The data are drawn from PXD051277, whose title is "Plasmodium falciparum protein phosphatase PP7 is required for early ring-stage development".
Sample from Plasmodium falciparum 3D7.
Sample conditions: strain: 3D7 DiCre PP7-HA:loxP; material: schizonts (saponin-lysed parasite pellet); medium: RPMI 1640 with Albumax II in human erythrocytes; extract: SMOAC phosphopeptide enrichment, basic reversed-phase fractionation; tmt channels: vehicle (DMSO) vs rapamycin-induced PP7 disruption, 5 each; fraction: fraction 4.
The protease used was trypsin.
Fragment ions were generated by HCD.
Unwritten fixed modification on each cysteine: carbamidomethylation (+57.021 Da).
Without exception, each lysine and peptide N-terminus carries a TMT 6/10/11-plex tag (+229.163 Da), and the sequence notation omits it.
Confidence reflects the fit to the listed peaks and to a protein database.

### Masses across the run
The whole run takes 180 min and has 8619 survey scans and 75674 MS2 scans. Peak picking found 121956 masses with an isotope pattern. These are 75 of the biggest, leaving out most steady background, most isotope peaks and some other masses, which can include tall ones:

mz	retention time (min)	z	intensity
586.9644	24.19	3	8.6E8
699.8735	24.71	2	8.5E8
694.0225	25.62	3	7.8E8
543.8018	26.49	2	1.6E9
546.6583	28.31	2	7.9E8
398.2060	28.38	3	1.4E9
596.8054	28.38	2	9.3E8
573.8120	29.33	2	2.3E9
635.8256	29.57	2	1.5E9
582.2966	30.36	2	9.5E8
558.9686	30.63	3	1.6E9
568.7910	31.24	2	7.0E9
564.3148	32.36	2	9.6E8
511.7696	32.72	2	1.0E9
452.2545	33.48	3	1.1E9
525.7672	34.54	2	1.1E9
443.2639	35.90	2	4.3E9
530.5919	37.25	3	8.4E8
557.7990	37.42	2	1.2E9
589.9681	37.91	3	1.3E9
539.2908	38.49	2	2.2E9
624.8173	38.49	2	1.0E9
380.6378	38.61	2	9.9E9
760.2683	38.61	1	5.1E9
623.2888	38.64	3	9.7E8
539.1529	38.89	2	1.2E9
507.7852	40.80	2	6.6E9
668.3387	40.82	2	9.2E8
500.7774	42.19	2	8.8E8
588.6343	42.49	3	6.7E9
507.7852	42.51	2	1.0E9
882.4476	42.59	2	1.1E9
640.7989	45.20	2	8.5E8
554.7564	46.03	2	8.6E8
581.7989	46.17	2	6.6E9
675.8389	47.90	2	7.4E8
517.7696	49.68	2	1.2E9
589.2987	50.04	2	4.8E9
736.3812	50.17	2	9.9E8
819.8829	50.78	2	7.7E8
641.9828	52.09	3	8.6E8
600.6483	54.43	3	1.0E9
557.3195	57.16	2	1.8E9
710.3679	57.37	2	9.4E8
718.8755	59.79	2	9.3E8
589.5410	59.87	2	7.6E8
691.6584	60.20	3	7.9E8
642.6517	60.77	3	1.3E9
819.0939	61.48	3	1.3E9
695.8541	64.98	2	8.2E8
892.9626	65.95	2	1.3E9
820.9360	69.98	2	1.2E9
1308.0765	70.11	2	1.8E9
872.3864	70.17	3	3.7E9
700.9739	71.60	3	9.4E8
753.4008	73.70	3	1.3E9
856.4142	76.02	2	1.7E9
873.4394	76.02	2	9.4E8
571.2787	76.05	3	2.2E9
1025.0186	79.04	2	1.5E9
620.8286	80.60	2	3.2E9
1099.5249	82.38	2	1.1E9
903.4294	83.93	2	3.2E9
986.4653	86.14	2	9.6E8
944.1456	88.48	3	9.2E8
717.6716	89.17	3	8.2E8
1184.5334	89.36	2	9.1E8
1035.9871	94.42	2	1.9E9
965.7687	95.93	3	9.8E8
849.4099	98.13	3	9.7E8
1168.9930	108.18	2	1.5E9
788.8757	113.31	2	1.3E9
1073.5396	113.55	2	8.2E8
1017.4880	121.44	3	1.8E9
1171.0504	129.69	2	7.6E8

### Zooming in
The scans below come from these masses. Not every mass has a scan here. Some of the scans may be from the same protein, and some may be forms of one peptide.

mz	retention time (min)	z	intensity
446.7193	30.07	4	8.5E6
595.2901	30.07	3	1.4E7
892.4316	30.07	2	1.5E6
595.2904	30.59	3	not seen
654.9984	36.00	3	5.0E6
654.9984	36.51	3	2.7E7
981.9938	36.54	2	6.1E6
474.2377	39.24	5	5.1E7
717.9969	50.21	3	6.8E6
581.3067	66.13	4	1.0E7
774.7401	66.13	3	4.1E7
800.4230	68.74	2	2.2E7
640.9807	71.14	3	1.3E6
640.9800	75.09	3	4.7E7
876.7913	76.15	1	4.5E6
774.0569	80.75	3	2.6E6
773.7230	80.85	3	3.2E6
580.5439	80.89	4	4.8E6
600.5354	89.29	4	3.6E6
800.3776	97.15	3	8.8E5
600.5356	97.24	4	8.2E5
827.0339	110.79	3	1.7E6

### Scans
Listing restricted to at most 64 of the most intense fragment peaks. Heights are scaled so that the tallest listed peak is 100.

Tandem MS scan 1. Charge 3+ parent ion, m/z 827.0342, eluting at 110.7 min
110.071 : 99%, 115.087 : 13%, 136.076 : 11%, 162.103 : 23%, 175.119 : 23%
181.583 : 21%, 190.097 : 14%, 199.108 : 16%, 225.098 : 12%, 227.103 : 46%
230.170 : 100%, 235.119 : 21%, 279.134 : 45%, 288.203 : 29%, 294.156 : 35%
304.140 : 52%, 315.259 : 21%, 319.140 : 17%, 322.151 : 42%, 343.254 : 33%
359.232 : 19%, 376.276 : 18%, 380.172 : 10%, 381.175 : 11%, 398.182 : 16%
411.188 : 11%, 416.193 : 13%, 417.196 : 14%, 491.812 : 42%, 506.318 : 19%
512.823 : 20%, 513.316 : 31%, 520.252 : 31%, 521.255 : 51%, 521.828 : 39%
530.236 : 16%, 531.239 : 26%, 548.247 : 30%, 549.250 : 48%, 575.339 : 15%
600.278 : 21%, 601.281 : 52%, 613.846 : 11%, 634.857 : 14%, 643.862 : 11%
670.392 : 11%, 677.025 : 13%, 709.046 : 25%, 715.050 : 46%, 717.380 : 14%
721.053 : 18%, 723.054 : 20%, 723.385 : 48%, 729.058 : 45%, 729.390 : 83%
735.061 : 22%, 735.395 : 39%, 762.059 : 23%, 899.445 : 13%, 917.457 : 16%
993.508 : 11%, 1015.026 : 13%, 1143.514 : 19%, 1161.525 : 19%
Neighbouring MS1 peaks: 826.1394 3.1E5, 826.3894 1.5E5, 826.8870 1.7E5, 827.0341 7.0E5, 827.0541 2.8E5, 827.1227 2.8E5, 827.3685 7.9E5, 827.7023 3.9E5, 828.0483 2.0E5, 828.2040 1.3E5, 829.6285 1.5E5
Matched peaks: 175.119 y1 +R, 288.203 y2 +L, 521.828 y8 2+, 643.862 y10 2+ +ED, 343.254 b1 +L, 506.318 b2 +Y, 512.823 y8-H2O 2+, 513.316 y8-NH3 2+, 634.857 y10-H2O 2+, 575.339 b3-H3PO4, 315.259 a1, 136.076 Y immonium, 230.170 whole tag
Proposed peptide: LYS[Phospho]GT[Phospho]S[Phospho]DEDLRSLRELR
P(correct): 55%
Lower-ranked matches: LYS[Phospho]GTS[Phospho]DEDLRS[Phospho]LRELR [15%]; LYS[Phospho]GT[Phospho]SDEDLRS[Phospho]LRELR [10%]
The doubt is over which residue is modified.
Protein: DIP13 homolog, putative (PF3D7_1366100, C0H5K7)

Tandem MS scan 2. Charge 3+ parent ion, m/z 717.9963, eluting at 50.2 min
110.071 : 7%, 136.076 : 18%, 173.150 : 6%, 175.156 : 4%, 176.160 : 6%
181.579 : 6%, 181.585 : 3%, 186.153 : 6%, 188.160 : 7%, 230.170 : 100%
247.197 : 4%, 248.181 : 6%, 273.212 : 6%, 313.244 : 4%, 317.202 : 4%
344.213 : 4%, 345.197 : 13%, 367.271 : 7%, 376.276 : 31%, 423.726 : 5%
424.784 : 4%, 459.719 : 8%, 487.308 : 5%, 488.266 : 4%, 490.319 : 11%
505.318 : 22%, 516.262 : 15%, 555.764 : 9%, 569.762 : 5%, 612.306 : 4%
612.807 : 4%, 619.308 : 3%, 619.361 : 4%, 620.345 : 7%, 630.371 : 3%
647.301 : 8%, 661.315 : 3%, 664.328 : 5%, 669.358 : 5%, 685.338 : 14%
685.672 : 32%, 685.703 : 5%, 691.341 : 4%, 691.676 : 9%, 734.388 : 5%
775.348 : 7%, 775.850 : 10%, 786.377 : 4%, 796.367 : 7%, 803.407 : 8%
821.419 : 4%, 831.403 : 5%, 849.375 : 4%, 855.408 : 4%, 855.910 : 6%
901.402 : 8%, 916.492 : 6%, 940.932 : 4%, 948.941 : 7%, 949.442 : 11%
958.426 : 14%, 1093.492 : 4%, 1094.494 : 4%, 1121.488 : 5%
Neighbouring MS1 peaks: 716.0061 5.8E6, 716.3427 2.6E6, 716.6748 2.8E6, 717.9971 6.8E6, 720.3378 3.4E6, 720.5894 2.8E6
Matched peaks: 376.276 y1 +K, 505.318 y2 +E, 620.345 y3 +D, 734.388 y4 +N, 345.197 b1 +D, 516.262 b3 +GN, 647.301 b4 +M, 803.407 b5 +R, 459.719 b6 2+ +D, 569.762 b8 2+ +GY, 487.308 y2-H2O, 916.492 y6-H3PO4, 855.408 y13-H3PO4 2+, 786.377 b5-NH3, 958.426 b7-NH3, 1121.488 b8-NH3, 775.348 b12-H3PO4 2+, 317.202 a1, 488.266 a3, 619.308 a4, 685.338 parent-H3PO4 3+, 136.076 Y immonium, 230.170 whole tag, 685.672 parent-H3PO4 3+ M+1, 775.850 b12-H3PO4 2+ M+1, 855.910 y13-H3PO4 2+ M+1
Proposed peptide: DGNMRDGYIS[Phospho]NDEK
P(correct): 99%
Protein: Uncharacterized protein (PF3D7_1228400, Q8I5D4)

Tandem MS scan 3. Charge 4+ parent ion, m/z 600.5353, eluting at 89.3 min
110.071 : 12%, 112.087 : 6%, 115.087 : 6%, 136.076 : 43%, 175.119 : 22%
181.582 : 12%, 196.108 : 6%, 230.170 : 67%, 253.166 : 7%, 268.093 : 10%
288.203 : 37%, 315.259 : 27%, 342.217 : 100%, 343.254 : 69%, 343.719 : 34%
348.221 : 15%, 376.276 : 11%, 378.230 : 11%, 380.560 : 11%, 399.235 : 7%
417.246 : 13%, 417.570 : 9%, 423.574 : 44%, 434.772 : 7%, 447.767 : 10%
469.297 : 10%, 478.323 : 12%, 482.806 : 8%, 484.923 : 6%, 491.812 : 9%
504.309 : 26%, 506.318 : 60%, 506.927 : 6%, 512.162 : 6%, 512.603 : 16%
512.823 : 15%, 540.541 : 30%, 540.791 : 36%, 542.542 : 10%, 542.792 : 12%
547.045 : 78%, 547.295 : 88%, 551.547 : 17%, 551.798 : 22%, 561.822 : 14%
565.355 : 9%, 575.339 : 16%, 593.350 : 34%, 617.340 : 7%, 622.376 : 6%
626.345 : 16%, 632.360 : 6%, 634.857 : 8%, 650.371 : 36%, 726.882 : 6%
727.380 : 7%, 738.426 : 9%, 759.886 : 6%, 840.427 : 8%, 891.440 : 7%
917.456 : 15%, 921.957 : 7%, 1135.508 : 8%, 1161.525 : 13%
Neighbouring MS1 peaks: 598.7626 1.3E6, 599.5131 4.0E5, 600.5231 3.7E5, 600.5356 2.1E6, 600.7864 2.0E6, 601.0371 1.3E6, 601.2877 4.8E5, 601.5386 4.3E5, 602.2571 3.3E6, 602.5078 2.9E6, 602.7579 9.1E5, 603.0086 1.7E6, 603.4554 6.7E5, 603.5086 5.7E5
Matched peaks: 175.119 y1 +R, 288.203 y2 +L, 417.246 y3 +E, 343.719 y5 2+ +LR, 343.254 b1 +L, 506.318 b2 +Y, 593.350 b3 +S, 650.371 b4 +G, 399.235 y3-H2O, 378.230 y6-H3PO4 2+, 512.823 y8-H3PO4 2+, 634.857 y10-H3PO4 2+, 575.339 b3-H2O, 632.360 b4-H2O, 315.259 a1, 478.323 a2, 565.355 a3, 622.376 a4, 112.087 R-NH3 immonium, 136.076 Y immonium, 230.170 whole tag
Proposed peptide: LYSGTS[Phospho]DEDLRS[Phospho]LRELR
P(correct): 80%
Lower-ranked matches: LYSGT[Phospho]SDEDLRS[Phospho]LRELR [20%]
The doubt is over which residue is modified.
Protein: DIP13 homolog, putative (PF3D7_1366100, C0H5K7)

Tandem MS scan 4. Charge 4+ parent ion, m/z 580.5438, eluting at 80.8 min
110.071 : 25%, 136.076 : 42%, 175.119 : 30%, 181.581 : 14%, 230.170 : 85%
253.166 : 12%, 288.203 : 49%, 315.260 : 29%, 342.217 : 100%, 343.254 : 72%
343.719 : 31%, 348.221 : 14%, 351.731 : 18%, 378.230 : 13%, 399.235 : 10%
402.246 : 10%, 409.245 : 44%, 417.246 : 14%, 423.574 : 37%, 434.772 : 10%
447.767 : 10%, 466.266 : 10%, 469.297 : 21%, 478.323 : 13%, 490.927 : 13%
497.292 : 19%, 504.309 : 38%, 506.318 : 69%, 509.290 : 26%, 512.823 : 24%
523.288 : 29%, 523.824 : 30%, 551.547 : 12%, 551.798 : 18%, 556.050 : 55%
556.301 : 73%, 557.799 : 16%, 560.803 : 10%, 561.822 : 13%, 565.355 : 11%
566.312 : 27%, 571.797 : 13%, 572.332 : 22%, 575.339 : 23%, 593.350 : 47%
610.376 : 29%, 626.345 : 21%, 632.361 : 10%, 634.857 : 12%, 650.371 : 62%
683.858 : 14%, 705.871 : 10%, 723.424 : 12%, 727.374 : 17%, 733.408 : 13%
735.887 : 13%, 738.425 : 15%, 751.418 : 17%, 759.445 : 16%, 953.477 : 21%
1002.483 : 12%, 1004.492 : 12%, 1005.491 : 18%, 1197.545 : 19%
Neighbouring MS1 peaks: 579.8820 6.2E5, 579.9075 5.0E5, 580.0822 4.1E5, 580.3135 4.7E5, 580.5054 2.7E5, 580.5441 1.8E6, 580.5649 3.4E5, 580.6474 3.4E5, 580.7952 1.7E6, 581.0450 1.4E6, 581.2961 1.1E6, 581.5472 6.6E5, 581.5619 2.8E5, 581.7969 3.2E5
Matched peaks: 175.119 y1 +R, 288.203 y2 +L, 417.246 y3 +E, 343.719 y5 2+ +LR, 343.254 b1 +L, 506.318 b2 +Y, 593.350 b3 +S, 650.371 b4 +G, 751.418 b5 +T, 953.477 b7 +SD, 1197.545 b9 +ED, 399.235 y3-H2O, 378.230 y6-H3PO4 2+, 512.823 y8-H3PO4 2+, 634.857 y10-H3PO4 2+, 735.887 y12-H3PO4 2+, 575.339 b3-H2O, 632.361 b4-H2O, 733.408 b5-H2O, 315.260 a1, 478.323 a2, 565.355 a3, 723.424 a5, 556.050 parent-H3PO4 4+, 136.076 Y immonium, 230.170 whole tag, 556.301 parent-H3PO4 4+ M+1
Proposed peptide: LYSGTSDEDLRS[Phospho]LRELR
P(correct): 99%
Protein: DIP13 homolog, putative (PF3D7_1366100, C0H5K7)

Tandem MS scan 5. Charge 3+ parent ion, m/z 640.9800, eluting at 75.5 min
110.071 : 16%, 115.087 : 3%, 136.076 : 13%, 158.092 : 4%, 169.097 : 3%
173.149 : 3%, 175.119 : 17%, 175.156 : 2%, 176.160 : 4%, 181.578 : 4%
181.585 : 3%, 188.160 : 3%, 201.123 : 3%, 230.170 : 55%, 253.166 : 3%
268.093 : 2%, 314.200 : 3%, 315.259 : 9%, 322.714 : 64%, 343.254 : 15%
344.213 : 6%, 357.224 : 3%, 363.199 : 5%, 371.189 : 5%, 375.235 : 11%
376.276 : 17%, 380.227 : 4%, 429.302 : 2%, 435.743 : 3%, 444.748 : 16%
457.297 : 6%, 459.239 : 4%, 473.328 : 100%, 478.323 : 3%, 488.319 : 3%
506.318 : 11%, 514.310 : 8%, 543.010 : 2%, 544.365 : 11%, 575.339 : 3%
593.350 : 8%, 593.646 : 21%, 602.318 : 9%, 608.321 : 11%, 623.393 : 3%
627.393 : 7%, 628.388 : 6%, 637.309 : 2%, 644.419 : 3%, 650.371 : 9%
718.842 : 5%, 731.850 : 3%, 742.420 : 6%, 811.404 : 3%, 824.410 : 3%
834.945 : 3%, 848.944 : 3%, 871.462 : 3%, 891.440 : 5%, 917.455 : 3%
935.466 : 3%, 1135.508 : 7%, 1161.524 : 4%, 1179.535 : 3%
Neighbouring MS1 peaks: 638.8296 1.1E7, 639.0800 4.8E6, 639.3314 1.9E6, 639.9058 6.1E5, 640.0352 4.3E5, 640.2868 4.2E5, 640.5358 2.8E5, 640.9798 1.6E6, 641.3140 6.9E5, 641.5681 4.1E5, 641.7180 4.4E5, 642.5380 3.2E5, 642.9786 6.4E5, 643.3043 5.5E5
Relative to scan 4, the neutral mass is about 398.23 Da lighter. The peaks in common include scan 4's b1, b2, b3, b4 and y1.
Matched peaks: 175.119 y1 +R, 375.235 y3 +SL, 644.419 y5 +LR, 322.714 y5 2+, 380.227 y6 2+ +D, 444.748 y7 2+ +E, 343.254 b1 +L, 506.318 b2 +Y, 593.350 b3 +S, 650.371 b4 +G, 158.092 y1-NH3, 357.224 y3-H2O, 514.310 y4-NH3, 627.393 y5-NH3, 314.200 y5-NH3 2+, 742.420 y6-NH3, 871.462 y7-NH3, 435.743 y7-H2O 2+, 575.339 b3-H2O, 935.466 b7-H3PO4, 1179.535 b9-H3PO4, 315.259 a1, 478.323 a2, 608.321 parent-H3PO4 3+, 201.123 internal-SL, 136.076 Y immonium, 230.170 whole tag
Proposed peptide: LYSGTS[Phospho]DEDLRSLR
P(correct): 60%
Lower-ranked matches: LYSGT[Phospho]SDEDLRSLR [40%]
The doubt is over which residue is modified.
Protein: DIP13 homolog, putative (PF3D7_1366100, C0H5K7)

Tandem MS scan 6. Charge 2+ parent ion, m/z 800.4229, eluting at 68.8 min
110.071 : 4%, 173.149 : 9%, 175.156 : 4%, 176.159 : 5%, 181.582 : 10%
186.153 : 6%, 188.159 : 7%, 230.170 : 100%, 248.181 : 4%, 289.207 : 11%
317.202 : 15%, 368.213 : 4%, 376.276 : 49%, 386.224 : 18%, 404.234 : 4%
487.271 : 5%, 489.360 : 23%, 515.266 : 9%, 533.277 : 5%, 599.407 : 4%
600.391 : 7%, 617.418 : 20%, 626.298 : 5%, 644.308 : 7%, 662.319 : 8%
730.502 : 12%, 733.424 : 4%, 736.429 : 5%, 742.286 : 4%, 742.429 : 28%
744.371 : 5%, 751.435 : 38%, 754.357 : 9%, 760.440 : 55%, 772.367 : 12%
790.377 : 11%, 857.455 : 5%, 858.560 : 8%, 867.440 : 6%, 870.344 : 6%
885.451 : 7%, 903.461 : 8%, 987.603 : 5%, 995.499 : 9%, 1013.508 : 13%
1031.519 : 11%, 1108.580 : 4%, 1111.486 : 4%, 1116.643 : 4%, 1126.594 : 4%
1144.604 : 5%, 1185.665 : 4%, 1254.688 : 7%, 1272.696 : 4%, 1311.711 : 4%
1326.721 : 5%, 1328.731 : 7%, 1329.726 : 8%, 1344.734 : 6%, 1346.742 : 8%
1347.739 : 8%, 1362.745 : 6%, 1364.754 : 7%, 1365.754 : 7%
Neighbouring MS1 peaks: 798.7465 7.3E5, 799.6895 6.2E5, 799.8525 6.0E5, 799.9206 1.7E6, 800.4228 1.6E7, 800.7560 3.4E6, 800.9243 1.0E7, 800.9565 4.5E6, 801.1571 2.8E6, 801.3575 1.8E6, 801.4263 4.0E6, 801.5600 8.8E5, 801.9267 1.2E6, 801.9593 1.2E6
Matched peaks: 376.276 y1 +K, 489.360 y2 +I, 617.418 y3 +Q, 730.502 y4 +L, 858.560 y5 +Q, 987.603 y6 +E, 1116.643 y7 +E, 317.202 b1 +S, 742.286 b4 +S[Phospho]EE, 870.344 b5 +Q, 1111.486 b7 +LQ, 599.407 y3-H2O, 600.391 y3-NH3, 1185.665 y8-H3PO4, 386.224 b2-H3PO4, 515.266 b3-H3PO4, 644.308 b4-H3PO4, 772.367 b5-H3PO4, 885.451 b6-H3PO4, 1013.508 b7-H3PO4, 1126.594 b8-H3PO4, 289.207 a1, 751.435 parent-H3PO4 2+, 230.170 whole tag
Proposed peptide: SS[Phospho]EEQLQIK
P(correct): 99%
Protein: Uncharacterized protein (PF3D7_1228400, Q8I5D4)

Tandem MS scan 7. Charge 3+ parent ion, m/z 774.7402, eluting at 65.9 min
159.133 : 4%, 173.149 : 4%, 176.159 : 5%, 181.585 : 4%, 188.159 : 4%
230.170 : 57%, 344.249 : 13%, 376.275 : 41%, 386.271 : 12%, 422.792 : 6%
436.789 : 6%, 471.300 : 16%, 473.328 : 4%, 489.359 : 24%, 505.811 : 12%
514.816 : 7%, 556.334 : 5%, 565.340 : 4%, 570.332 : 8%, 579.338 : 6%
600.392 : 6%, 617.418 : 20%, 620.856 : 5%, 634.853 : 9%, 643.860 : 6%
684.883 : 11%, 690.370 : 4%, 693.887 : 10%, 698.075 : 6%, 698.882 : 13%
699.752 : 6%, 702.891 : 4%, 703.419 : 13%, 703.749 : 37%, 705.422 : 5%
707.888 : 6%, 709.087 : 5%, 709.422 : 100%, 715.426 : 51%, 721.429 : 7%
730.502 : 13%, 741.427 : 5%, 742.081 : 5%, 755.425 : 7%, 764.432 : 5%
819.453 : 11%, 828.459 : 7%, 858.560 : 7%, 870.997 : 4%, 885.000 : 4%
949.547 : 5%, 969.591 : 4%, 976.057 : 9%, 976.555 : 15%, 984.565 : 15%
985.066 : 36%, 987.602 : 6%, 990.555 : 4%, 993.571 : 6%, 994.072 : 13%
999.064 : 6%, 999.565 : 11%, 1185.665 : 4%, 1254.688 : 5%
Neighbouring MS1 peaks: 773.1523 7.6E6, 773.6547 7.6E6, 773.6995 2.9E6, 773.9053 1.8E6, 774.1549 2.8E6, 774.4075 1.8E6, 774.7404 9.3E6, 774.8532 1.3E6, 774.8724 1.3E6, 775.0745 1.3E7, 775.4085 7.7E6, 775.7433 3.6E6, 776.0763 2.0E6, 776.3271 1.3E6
Compared with scan 6, the neutral mass is about 722.37 Da heavier. The peaks in common include scan 6's y1, y2, y3, y4, y5 and y6.
Matched peaks: 376.275 y1 +K, 489.359 y2 +I, 617.418 y3 +Q, 730.502 y4 +L, 858.560 y5 +Q, 987.602 y6 +E, 386.271 b1 +R, 436.789 b3 2+ +EK, 600.392 y3-NH3, 969.591 y6-H2O, 1185.665 y8-H3PO4, 471.300 b4-H3PO4 2+, 742.081 parent-H3PO4 3+, 230.170 whole tag
Proposed peptide: REKS[Phospho]S[Phospho]EEQLQIK
P(correct): 99%
Protein: Uncharacterized protein (PF3D7_1228400, Q8I5D4)

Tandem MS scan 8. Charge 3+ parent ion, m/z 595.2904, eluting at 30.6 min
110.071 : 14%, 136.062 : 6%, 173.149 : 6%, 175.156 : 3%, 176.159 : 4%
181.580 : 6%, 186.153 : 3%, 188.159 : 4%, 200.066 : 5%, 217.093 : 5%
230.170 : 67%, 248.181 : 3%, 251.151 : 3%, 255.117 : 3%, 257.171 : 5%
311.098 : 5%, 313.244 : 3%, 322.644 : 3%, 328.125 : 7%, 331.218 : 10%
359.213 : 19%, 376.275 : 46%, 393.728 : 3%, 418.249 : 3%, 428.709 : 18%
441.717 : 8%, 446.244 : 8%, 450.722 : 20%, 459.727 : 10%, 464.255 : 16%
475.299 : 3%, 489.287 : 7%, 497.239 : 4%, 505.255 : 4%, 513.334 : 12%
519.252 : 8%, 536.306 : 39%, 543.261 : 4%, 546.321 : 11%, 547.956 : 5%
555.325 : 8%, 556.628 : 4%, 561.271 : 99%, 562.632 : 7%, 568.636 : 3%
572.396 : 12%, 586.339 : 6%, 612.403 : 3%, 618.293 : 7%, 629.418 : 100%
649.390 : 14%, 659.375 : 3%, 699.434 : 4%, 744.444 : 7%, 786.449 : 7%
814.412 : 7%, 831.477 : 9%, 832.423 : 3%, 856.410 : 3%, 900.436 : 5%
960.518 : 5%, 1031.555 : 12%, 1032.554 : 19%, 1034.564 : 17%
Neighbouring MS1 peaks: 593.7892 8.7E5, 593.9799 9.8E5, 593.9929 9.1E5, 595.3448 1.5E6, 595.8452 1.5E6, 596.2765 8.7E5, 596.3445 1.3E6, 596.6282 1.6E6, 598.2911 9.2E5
Matched peaks: 376.275 y1 +K, 536.306 y2 +C, 649.390 y3 +I, 786.449 y4 +H, 393.728 y4 2+, 251.151 b2 2+ +RD, 900.436 b6-H3PO4, 450.722 b6-H3PO4 2+, 519.252 b7-H3PO4 2+, 562.632 parent-H3PO4 3+, 110.071 H immonium, 230.170 whole tag
Proposed peptide: RDNTS[Phospho]DHICK
P(correct): 65%
Lower-ranked matches: RDNT[Phospho]SDHICK [35%]
The doubt is over which residue is modified.
Protein: Uncharacterized protein (PF3D7_1228400, Q8I5D4)

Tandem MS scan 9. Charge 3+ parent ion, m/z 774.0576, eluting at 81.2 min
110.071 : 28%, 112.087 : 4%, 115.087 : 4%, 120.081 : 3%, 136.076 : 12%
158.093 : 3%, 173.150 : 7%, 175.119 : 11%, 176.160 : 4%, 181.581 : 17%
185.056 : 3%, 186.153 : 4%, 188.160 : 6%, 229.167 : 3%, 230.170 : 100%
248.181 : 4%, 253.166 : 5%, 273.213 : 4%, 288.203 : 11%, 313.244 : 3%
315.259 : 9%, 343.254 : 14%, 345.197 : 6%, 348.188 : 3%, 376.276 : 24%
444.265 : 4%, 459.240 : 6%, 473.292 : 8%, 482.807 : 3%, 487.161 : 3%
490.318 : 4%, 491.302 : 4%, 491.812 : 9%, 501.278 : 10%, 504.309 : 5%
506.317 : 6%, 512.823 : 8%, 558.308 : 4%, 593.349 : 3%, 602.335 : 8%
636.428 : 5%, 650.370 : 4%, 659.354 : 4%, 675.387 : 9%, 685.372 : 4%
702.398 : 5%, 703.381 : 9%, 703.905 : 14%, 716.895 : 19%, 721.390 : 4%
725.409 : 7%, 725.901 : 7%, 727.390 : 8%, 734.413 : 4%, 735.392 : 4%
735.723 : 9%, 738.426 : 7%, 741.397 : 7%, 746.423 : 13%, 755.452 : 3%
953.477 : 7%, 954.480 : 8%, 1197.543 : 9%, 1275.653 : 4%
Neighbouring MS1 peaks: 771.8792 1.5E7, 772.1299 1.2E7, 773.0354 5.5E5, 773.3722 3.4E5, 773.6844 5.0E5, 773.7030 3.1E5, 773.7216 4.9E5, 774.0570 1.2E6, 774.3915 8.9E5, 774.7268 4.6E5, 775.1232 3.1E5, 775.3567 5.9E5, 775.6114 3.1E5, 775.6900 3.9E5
Matched peaks: 175.119 y1 +R, 288.203 y2 +L, 343.254 b1 +L, 506.317 b2 +Y, 593.349 b3 +S, 650.370 b4 +G, 953.477 b7 +TSD, 1197.543 b9 +ED, 158.093 y1-NH3, 755.452 y6-H3PO4, 512.823 y8-H3PO4 2+, 315.259 a1, 112.087 R-NH3 immonium, 136.076 Y immonium, 230.170 whole tag, 954.480 b7 M+1
Proposed peptide: LYSGTSDEDLRS[Phospho]LRELR selected as M+1
P(correct): 99%
Protein: DIP13 homolog, putative (PF3D7_1366100, C0H5K7)

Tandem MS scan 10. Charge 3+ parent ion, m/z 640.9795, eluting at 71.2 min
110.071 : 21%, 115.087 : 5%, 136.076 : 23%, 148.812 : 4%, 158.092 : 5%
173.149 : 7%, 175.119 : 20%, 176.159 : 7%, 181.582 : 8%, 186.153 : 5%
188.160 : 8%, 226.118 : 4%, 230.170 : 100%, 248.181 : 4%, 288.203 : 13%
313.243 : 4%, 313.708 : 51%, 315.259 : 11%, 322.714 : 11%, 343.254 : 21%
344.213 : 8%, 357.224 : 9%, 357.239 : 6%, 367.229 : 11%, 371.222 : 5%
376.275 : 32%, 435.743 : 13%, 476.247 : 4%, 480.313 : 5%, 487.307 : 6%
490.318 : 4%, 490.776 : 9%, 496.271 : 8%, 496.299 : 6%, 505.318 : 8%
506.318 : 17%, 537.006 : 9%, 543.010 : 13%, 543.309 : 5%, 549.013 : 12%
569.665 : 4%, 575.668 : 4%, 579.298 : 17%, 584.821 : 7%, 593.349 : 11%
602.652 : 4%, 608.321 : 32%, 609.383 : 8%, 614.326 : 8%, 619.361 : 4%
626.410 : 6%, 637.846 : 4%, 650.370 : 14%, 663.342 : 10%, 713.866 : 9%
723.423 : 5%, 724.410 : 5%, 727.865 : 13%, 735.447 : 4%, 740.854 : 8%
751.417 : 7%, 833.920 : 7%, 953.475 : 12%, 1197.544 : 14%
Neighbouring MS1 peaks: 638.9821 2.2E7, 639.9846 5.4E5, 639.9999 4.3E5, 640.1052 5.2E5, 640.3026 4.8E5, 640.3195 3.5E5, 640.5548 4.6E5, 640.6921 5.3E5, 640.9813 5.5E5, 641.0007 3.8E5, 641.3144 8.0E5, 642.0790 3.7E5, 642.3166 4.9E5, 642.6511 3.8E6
Relative to scan 4, this peptide measures about 398.23 Da lighter. The peaks in common include that scan's b2, b3, b4, b5, b7, b9, y1 and y2.
Matched peaks: 175.119 y1 +R, 288.203 y2 +L, 343.254 b1 +L, 506.318 b2 +Y, 593.349 b3 +S, 650.370 b4 +G, 751.417 b5 +T, 953.475 b7 +SD, 1197.544 b9 +ED, 158.092 y1-NH3, 357.224 y3-H3PO4, 626.410 y5-H3PO4, 313.708 y5-H3PO4 2+, 371.222 y6-H3PO4 2+, 435.743 y7-H3PO4 2+, 740.854 y13-H3PO4 2+, 315.259 a1, 723.423 a5, 608.321 parent-H3PO4 3+, 136.076 Y immonium, 230.170 whole tag
Proposed peptide: LYSGTSDEDLRS[Phospho]LR
P(correct): 99%
Protein: DIP13 homolog, putative (PF3D7_1366100, C0H5K7)

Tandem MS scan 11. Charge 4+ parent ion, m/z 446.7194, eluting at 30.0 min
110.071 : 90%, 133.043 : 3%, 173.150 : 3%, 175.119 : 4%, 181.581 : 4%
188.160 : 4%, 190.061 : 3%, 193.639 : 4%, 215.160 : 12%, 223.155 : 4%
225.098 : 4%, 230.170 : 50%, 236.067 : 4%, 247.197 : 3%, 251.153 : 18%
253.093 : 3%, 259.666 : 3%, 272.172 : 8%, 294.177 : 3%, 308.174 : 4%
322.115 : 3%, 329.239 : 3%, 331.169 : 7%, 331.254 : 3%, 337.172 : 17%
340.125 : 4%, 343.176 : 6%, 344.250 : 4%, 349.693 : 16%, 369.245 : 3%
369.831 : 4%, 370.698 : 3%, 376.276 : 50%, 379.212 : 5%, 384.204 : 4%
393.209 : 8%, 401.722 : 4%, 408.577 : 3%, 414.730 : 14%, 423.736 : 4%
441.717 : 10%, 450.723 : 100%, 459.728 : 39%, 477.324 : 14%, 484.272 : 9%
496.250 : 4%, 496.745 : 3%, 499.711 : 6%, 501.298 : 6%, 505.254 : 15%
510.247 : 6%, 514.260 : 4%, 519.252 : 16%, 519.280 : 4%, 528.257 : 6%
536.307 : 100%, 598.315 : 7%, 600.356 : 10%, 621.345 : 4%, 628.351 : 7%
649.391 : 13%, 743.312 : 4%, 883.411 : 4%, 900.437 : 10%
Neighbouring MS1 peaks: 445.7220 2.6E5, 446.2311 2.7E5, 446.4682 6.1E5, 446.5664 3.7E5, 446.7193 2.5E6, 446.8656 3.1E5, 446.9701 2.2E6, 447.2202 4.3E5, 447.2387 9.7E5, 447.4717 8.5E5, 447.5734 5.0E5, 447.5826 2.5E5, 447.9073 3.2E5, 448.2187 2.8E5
Matched peaks: 376.276 y1 +K, 536.307 y2 +C, 649.391 y3 +I, 193.639 b1 2+ +R, 501.298 b2 +D, 251.153 b2 2+, 308.174 b3 2+ +N, 499.711 b6 2+ +T[Phospho]SD, 519.280 y2-NH3, 484.272 b2-NH3, 598.315 b3-NH3, 349.693 b4-H3PO4 2+, 393.209 b5-H3PO4 2+, 900.437 b6-H3PO4, 450.723 b6-H3PO4 2+, 519.252 b7-H3PO4 2+, 225.098 internal-DH-CO, 253.093 internal-DH, 322.115 internal-SDH-H2O, 340.125 internal-SDH, 110.071 H immonium, 133.043 C(cam) immonium, 230.170 whole tag
Proposed peptide: RDNT[Phospho]SDHICK
P(correct): 90%
Lower-ranked matches: RDNTS[Phospho]DHICK [10%]
The doubt is over which residue is modified.
Protein: Uncharacterized protein (PF3D7_1228400, Q8I5D4)

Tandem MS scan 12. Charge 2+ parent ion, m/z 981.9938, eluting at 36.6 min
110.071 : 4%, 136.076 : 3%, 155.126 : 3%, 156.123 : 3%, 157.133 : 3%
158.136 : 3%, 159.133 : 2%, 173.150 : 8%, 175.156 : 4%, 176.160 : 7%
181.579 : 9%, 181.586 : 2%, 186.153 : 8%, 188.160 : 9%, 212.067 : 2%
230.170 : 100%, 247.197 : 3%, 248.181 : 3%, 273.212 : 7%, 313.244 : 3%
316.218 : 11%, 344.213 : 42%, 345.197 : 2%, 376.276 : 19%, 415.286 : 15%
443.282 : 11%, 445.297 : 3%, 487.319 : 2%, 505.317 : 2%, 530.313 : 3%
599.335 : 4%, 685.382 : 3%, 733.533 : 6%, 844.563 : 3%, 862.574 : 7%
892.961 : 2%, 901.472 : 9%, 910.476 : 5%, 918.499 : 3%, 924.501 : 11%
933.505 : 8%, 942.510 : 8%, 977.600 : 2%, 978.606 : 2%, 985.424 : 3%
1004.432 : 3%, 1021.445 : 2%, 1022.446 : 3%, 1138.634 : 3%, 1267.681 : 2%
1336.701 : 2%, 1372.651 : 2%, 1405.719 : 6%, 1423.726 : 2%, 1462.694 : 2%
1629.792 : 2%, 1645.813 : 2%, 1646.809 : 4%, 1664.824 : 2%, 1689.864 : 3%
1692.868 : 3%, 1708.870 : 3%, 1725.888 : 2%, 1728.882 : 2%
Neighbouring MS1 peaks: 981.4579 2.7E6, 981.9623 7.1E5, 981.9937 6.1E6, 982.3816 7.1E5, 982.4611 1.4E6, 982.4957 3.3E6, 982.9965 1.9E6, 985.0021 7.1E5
Matched peaks: 376.276 y1 +K, 733.533 y2 +K, 862.574 y3 +E, 977.600 y4 +D, 344.213 b1 +N, 443.282 b2 +V, 530.313 b3 +S, 844.563 y3-H2O, 599.335 b4-H3PO4, 316.218 a1, 415.286 a2, 230.170 whole tag, 978.606 y4 M+1
Proposed peptide: NVSS[Phospho]ECDEKK
P(correct): 95%
Protein: Uncharacterized protein (PF3D7_1228400, Q8I5D4)

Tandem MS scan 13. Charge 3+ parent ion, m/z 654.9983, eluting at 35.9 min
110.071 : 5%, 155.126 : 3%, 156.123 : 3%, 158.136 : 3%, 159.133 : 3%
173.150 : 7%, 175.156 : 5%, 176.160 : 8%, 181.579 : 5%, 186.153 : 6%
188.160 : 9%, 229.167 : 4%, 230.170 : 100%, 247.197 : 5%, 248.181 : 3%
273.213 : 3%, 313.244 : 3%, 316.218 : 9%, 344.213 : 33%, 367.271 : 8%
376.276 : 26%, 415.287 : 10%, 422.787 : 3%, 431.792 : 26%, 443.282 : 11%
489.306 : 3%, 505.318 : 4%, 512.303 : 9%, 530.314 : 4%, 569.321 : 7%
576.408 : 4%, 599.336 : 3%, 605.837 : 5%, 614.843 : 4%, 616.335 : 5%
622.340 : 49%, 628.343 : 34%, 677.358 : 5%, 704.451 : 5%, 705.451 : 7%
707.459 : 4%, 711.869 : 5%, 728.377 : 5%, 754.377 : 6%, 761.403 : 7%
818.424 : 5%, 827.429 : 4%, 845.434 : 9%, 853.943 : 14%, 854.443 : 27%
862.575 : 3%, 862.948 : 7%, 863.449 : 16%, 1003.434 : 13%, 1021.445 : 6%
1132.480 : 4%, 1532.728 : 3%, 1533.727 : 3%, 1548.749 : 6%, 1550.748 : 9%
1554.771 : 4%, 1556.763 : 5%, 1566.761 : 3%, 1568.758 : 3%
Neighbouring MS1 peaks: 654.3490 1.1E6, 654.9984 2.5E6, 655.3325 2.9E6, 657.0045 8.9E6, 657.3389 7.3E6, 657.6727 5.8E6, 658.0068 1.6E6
The same neutral mass as scan 12, in a different charge state. A modification may sit on another residue here, which would move the fragments between the two sites. The peaks in common include scan 12's b1, b2, y1 and y3.
Matched peaks: 376.276 y1 +K, 367.271 y2 2+ +K, 862.575 y3 +E, 431.792 y3 2+, 489.306 y4 2+ +D, 569.321 y5 2+ +C, 677.358 y7 2+ +SE, 344.213 b1 +N, 443.282 b2 +V, 422.787 y3-H2O 2+, 711.869 y8-H3PO4 2+, 761.403 y9-H3PO4 2+, 512.303 b3-H3PO4, 599.336 b4-H3PO4, 728.377 b5-H3PO4, 1003.434 b7-H3PO4, 1132.480 b8-H3PO4, 316.218 a1, 415.287 a2, 622.340 parent-H3PO4 3+, 230.170 whole tag
Proposed peptide: NVS[Phospho]SECDEKK
P(correct): 60%
Lower-ranked matches: NVSS[Phospho]ECDEKK [40%]
The doubt is over which residue is modified.
Protein: Uncharacterized protein (PF3D7_1228400, Q8I5D4)

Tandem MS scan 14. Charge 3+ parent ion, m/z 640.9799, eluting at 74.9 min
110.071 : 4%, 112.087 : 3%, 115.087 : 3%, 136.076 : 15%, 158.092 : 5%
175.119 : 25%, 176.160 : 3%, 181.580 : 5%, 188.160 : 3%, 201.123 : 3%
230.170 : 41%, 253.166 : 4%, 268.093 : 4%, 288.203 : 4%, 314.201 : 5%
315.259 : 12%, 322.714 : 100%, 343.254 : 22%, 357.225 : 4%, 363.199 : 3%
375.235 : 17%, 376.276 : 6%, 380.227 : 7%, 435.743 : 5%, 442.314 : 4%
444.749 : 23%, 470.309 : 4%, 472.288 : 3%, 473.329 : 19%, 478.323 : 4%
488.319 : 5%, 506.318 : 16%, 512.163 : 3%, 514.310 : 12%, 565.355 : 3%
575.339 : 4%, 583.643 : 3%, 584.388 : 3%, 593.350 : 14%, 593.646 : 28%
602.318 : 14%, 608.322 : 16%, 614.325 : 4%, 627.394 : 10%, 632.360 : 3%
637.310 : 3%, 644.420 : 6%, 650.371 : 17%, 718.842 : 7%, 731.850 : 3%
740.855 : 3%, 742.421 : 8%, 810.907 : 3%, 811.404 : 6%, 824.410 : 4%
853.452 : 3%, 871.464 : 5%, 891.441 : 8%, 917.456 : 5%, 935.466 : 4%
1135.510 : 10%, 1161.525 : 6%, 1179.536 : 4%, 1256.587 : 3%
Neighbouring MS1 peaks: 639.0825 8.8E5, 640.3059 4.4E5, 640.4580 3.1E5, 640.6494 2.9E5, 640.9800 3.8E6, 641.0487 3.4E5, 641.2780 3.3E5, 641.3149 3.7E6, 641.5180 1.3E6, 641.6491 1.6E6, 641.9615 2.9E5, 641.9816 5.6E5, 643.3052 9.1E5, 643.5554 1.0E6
The same precursor as scan 10, but 4 min later. A modification may sit on another residue here, which would move the fragments between the two sites. The peaks in common include that scan's b1, b2, b3, b4, y1 and y2.
Matched peaks: 175.119 y1 +R, 288.203 y2 +L, 375.235 y3 +S, 644.420 y5 +LR, 322.714 y5 2+, 380.227 y6 2+ +D, 444.749 y7 2+ +E, 343.254 b1 +L, 506.318 b2 +Y, 593.350 b3 +S, 650.371 b4 +G, 158.092 y1-NH3, 357.225 y3-H2O, 514.310 y4-NH3, 627.394 y5-NH3, 314.201 y5-NH3 2+, 742.421 y6-NH3, 871.464 y7-NH3, 435.743 y7-H2O 2+, 740.855 y13-H3PO4 2+, 575.339 b3-H2O, 632.360 b4-H2O, 935.466 b7-H3PO4, 1179.536 b9-H3PO4, 315.259 a1, 478.323 a2, 565.355 a3, 608.322 parent-H3PO4 3+, 201.123 internal-SL, 470.309 internal-LRSL, 112.087 R-NH3 immonium, 136.076 Y immonium, 230.170 whole tag
Proposed peptide: LYSGTS[Phospho]DEDLRSLR
P(correct): 60%
Lower-ranked matches: LYSGT[Phospho]SDEDLRSLR [40%]
The doubt is over which residue is modified.
Protein: DIP13 homolog, putative (PF3D7_1366100, C0H5K7)

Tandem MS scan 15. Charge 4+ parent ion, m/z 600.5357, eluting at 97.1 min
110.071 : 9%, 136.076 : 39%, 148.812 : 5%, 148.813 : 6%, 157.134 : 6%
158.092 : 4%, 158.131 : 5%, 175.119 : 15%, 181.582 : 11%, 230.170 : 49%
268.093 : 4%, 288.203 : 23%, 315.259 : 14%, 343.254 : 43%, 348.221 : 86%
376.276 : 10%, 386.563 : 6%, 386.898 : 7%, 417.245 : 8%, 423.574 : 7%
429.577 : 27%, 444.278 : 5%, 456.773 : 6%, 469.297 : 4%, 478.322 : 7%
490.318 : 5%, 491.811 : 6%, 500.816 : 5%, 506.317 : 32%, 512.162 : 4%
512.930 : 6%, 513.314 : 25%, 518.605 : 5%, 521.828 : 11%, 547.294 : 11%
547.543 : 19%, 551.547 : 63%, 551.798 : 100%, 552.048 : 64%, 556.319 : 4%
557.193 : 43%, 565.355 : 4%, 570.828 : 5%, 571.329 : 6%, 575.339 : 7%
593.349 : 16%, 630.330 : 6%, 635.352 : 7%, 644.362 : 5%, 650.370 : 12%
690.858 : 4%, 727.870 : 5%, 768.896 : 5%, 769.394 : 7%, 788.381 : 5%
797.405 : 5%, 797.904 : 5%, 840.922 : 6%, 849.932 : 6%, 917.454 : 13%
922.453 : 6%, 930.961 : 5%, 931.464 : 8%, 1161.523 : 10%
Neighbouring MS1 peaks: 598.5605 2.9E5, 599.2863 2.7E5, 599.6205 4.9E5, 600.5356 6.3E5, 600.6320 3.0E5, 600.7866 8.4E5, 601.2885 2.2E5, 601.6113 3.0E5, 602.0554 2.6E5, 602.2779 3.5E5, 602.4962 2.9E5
Against scan 4, the neutral mass is about 79.97 Da heavier. Shared peaks include that scan's b1, b2, b3, b4, y1, y2 and y3.
Matched peaks: 175.119 y1 +R, 288.203 y2 +L, 417.245 y3 +E, 521.828 y8 2+, 348.221 y8 3+, 386.563 y9 3+ +D, 429.577 y10 3+ +E, 343.254 b1 +L, 506.317 b2 +Y, 593.349 b3 +S, 650.370 b4 +G, 158.092 y1-NH3, 556.319 y4-NH3, 456.773 y7-NH3 2+, 513.314 y8-NH3 2+, 570.828 y9-NH3 2+, 635.352 y10-NH3 2+, 575.339 b3-H2O, 315.259 a1, 478.322 a2, 565.355 a3, 136.076 Y immonium, 230.170 whole tag, 386.898 y9 3+ M+1, 571.329 y9-NH3 2+ M+1
Proposed peptide: LYSGT[Phospho]S[Phospho]DEDLRSLRELR
P(correct): 90%
Protein: DIP13 homolog, putative (PF3D7_1366100, C0H5K7)

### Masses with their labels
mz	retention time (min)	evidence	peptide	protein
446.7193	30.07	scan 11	RDNT[Phospho]SDHICK (site uncertain)	Uncharacterized protein (Q8I5D4)
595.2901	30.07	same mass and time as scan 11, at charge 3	RDNT[Phospho]SDHICK (site uncertain)	Uncharacterized protein (Q8I5D4)
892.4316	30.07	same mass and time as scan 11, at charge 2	RDNT[Phospho]SDHICK (site uncertain)	Uncharacterized protein (Q8I5D4)
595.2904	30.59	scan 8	RDNTS[Phospho]DHICK (site uncertain)	Uncharacterized protein (Q8I5D4)
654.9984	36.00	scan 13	NVS[Phospho]SECDEKK (site uncertain)	Uncharacterized protein (Q8I5D4)
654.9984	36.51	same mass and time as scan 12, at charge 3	NVSS[Phospho]ECDEKK	Uncharacterized protein (Q8I5D4)
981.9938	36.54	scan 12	NVSS[Phospho]ECDEKK	Uncharacterized protein (Q8I5D4)
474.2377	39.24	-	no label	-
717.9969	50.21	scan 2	DGNMRDGYIS[Phospho]NDEK	Uncharacterized protein (Q8I5D4)
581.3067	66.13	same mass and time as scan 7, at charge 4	REKS[Phospho]S[Phospho]EEQLQIK	Uncharacterized protein (Q8I5D4)
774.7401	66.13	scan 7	REKS[Phospho]S[Phospho]EEQLQIK	Uncharacterized protein (Q8I5D4)
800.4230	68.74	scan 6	SS[Phospho]EEQLQIK	Uncharacterized protein (Q8I5D4)
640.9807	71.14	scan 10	LYSGTSDEDLRS[Phospho]LR	DIP13 homolog, putative (C0H5K7)
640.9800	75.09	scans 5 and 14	LYSGTS[Phospho]DEDLRSLR (site uncertain)	DIP13 homolog, putative (C0H5K7)
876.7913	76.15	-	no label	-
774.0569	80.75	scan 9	LYSGTSDEDLRS[Phospho]LRELR selected as M+1	DIP13 homolog, putative (C0H5K7)
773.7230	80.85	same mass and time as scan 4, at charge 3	LYSGTSDEDLRS[Phospho]LRELR	DIP13 homolog, putative (C0H5K7)
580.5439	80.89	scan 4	LYSGTSDEDLRS[Phospho]LRELR	DIP13 homolog, putative (C0H5K7)
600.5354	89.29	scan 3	LYSGTS[Phospho]DEDLRS[Phospho]LRELR (site uncertain)	DIP13 homolog, putative (C0H5K7)
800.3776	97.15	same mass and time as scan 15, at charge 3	LYSGT[Phospho]S[Phospho]DEDLRSLRELR	DIP13 homolog, putative (C0H5K7)
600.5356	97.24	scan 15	LYSGT[Phospho]S[Phospho]DEDLRSLRELR	DIP13 homolog, putative (C0H5K7)
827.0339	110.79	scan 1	LYS[Phospho]GT[Phospho]S[Phospho]DEDLRSLRELR (site uncertain)	DIP13 homolog, putative (C0H5K7)

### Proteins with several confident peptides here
- Scans 1, 3, 4, 5, 9, 10, 14 and 15: 2 peptides of DIP13 homolog, putative (PF3D7_1366100, C0H5K7). These scans cover residues 107-123 of its 127 residues.
- Scans 2, 6, 7, 8, 11, 12 and 13: 5 peptides of Uncharacterized protein (PF3D7_1228400, Q8I5D4). These scans cover residues 99-108, 174-185, 192-201 and 843-856 of its 1401 residues.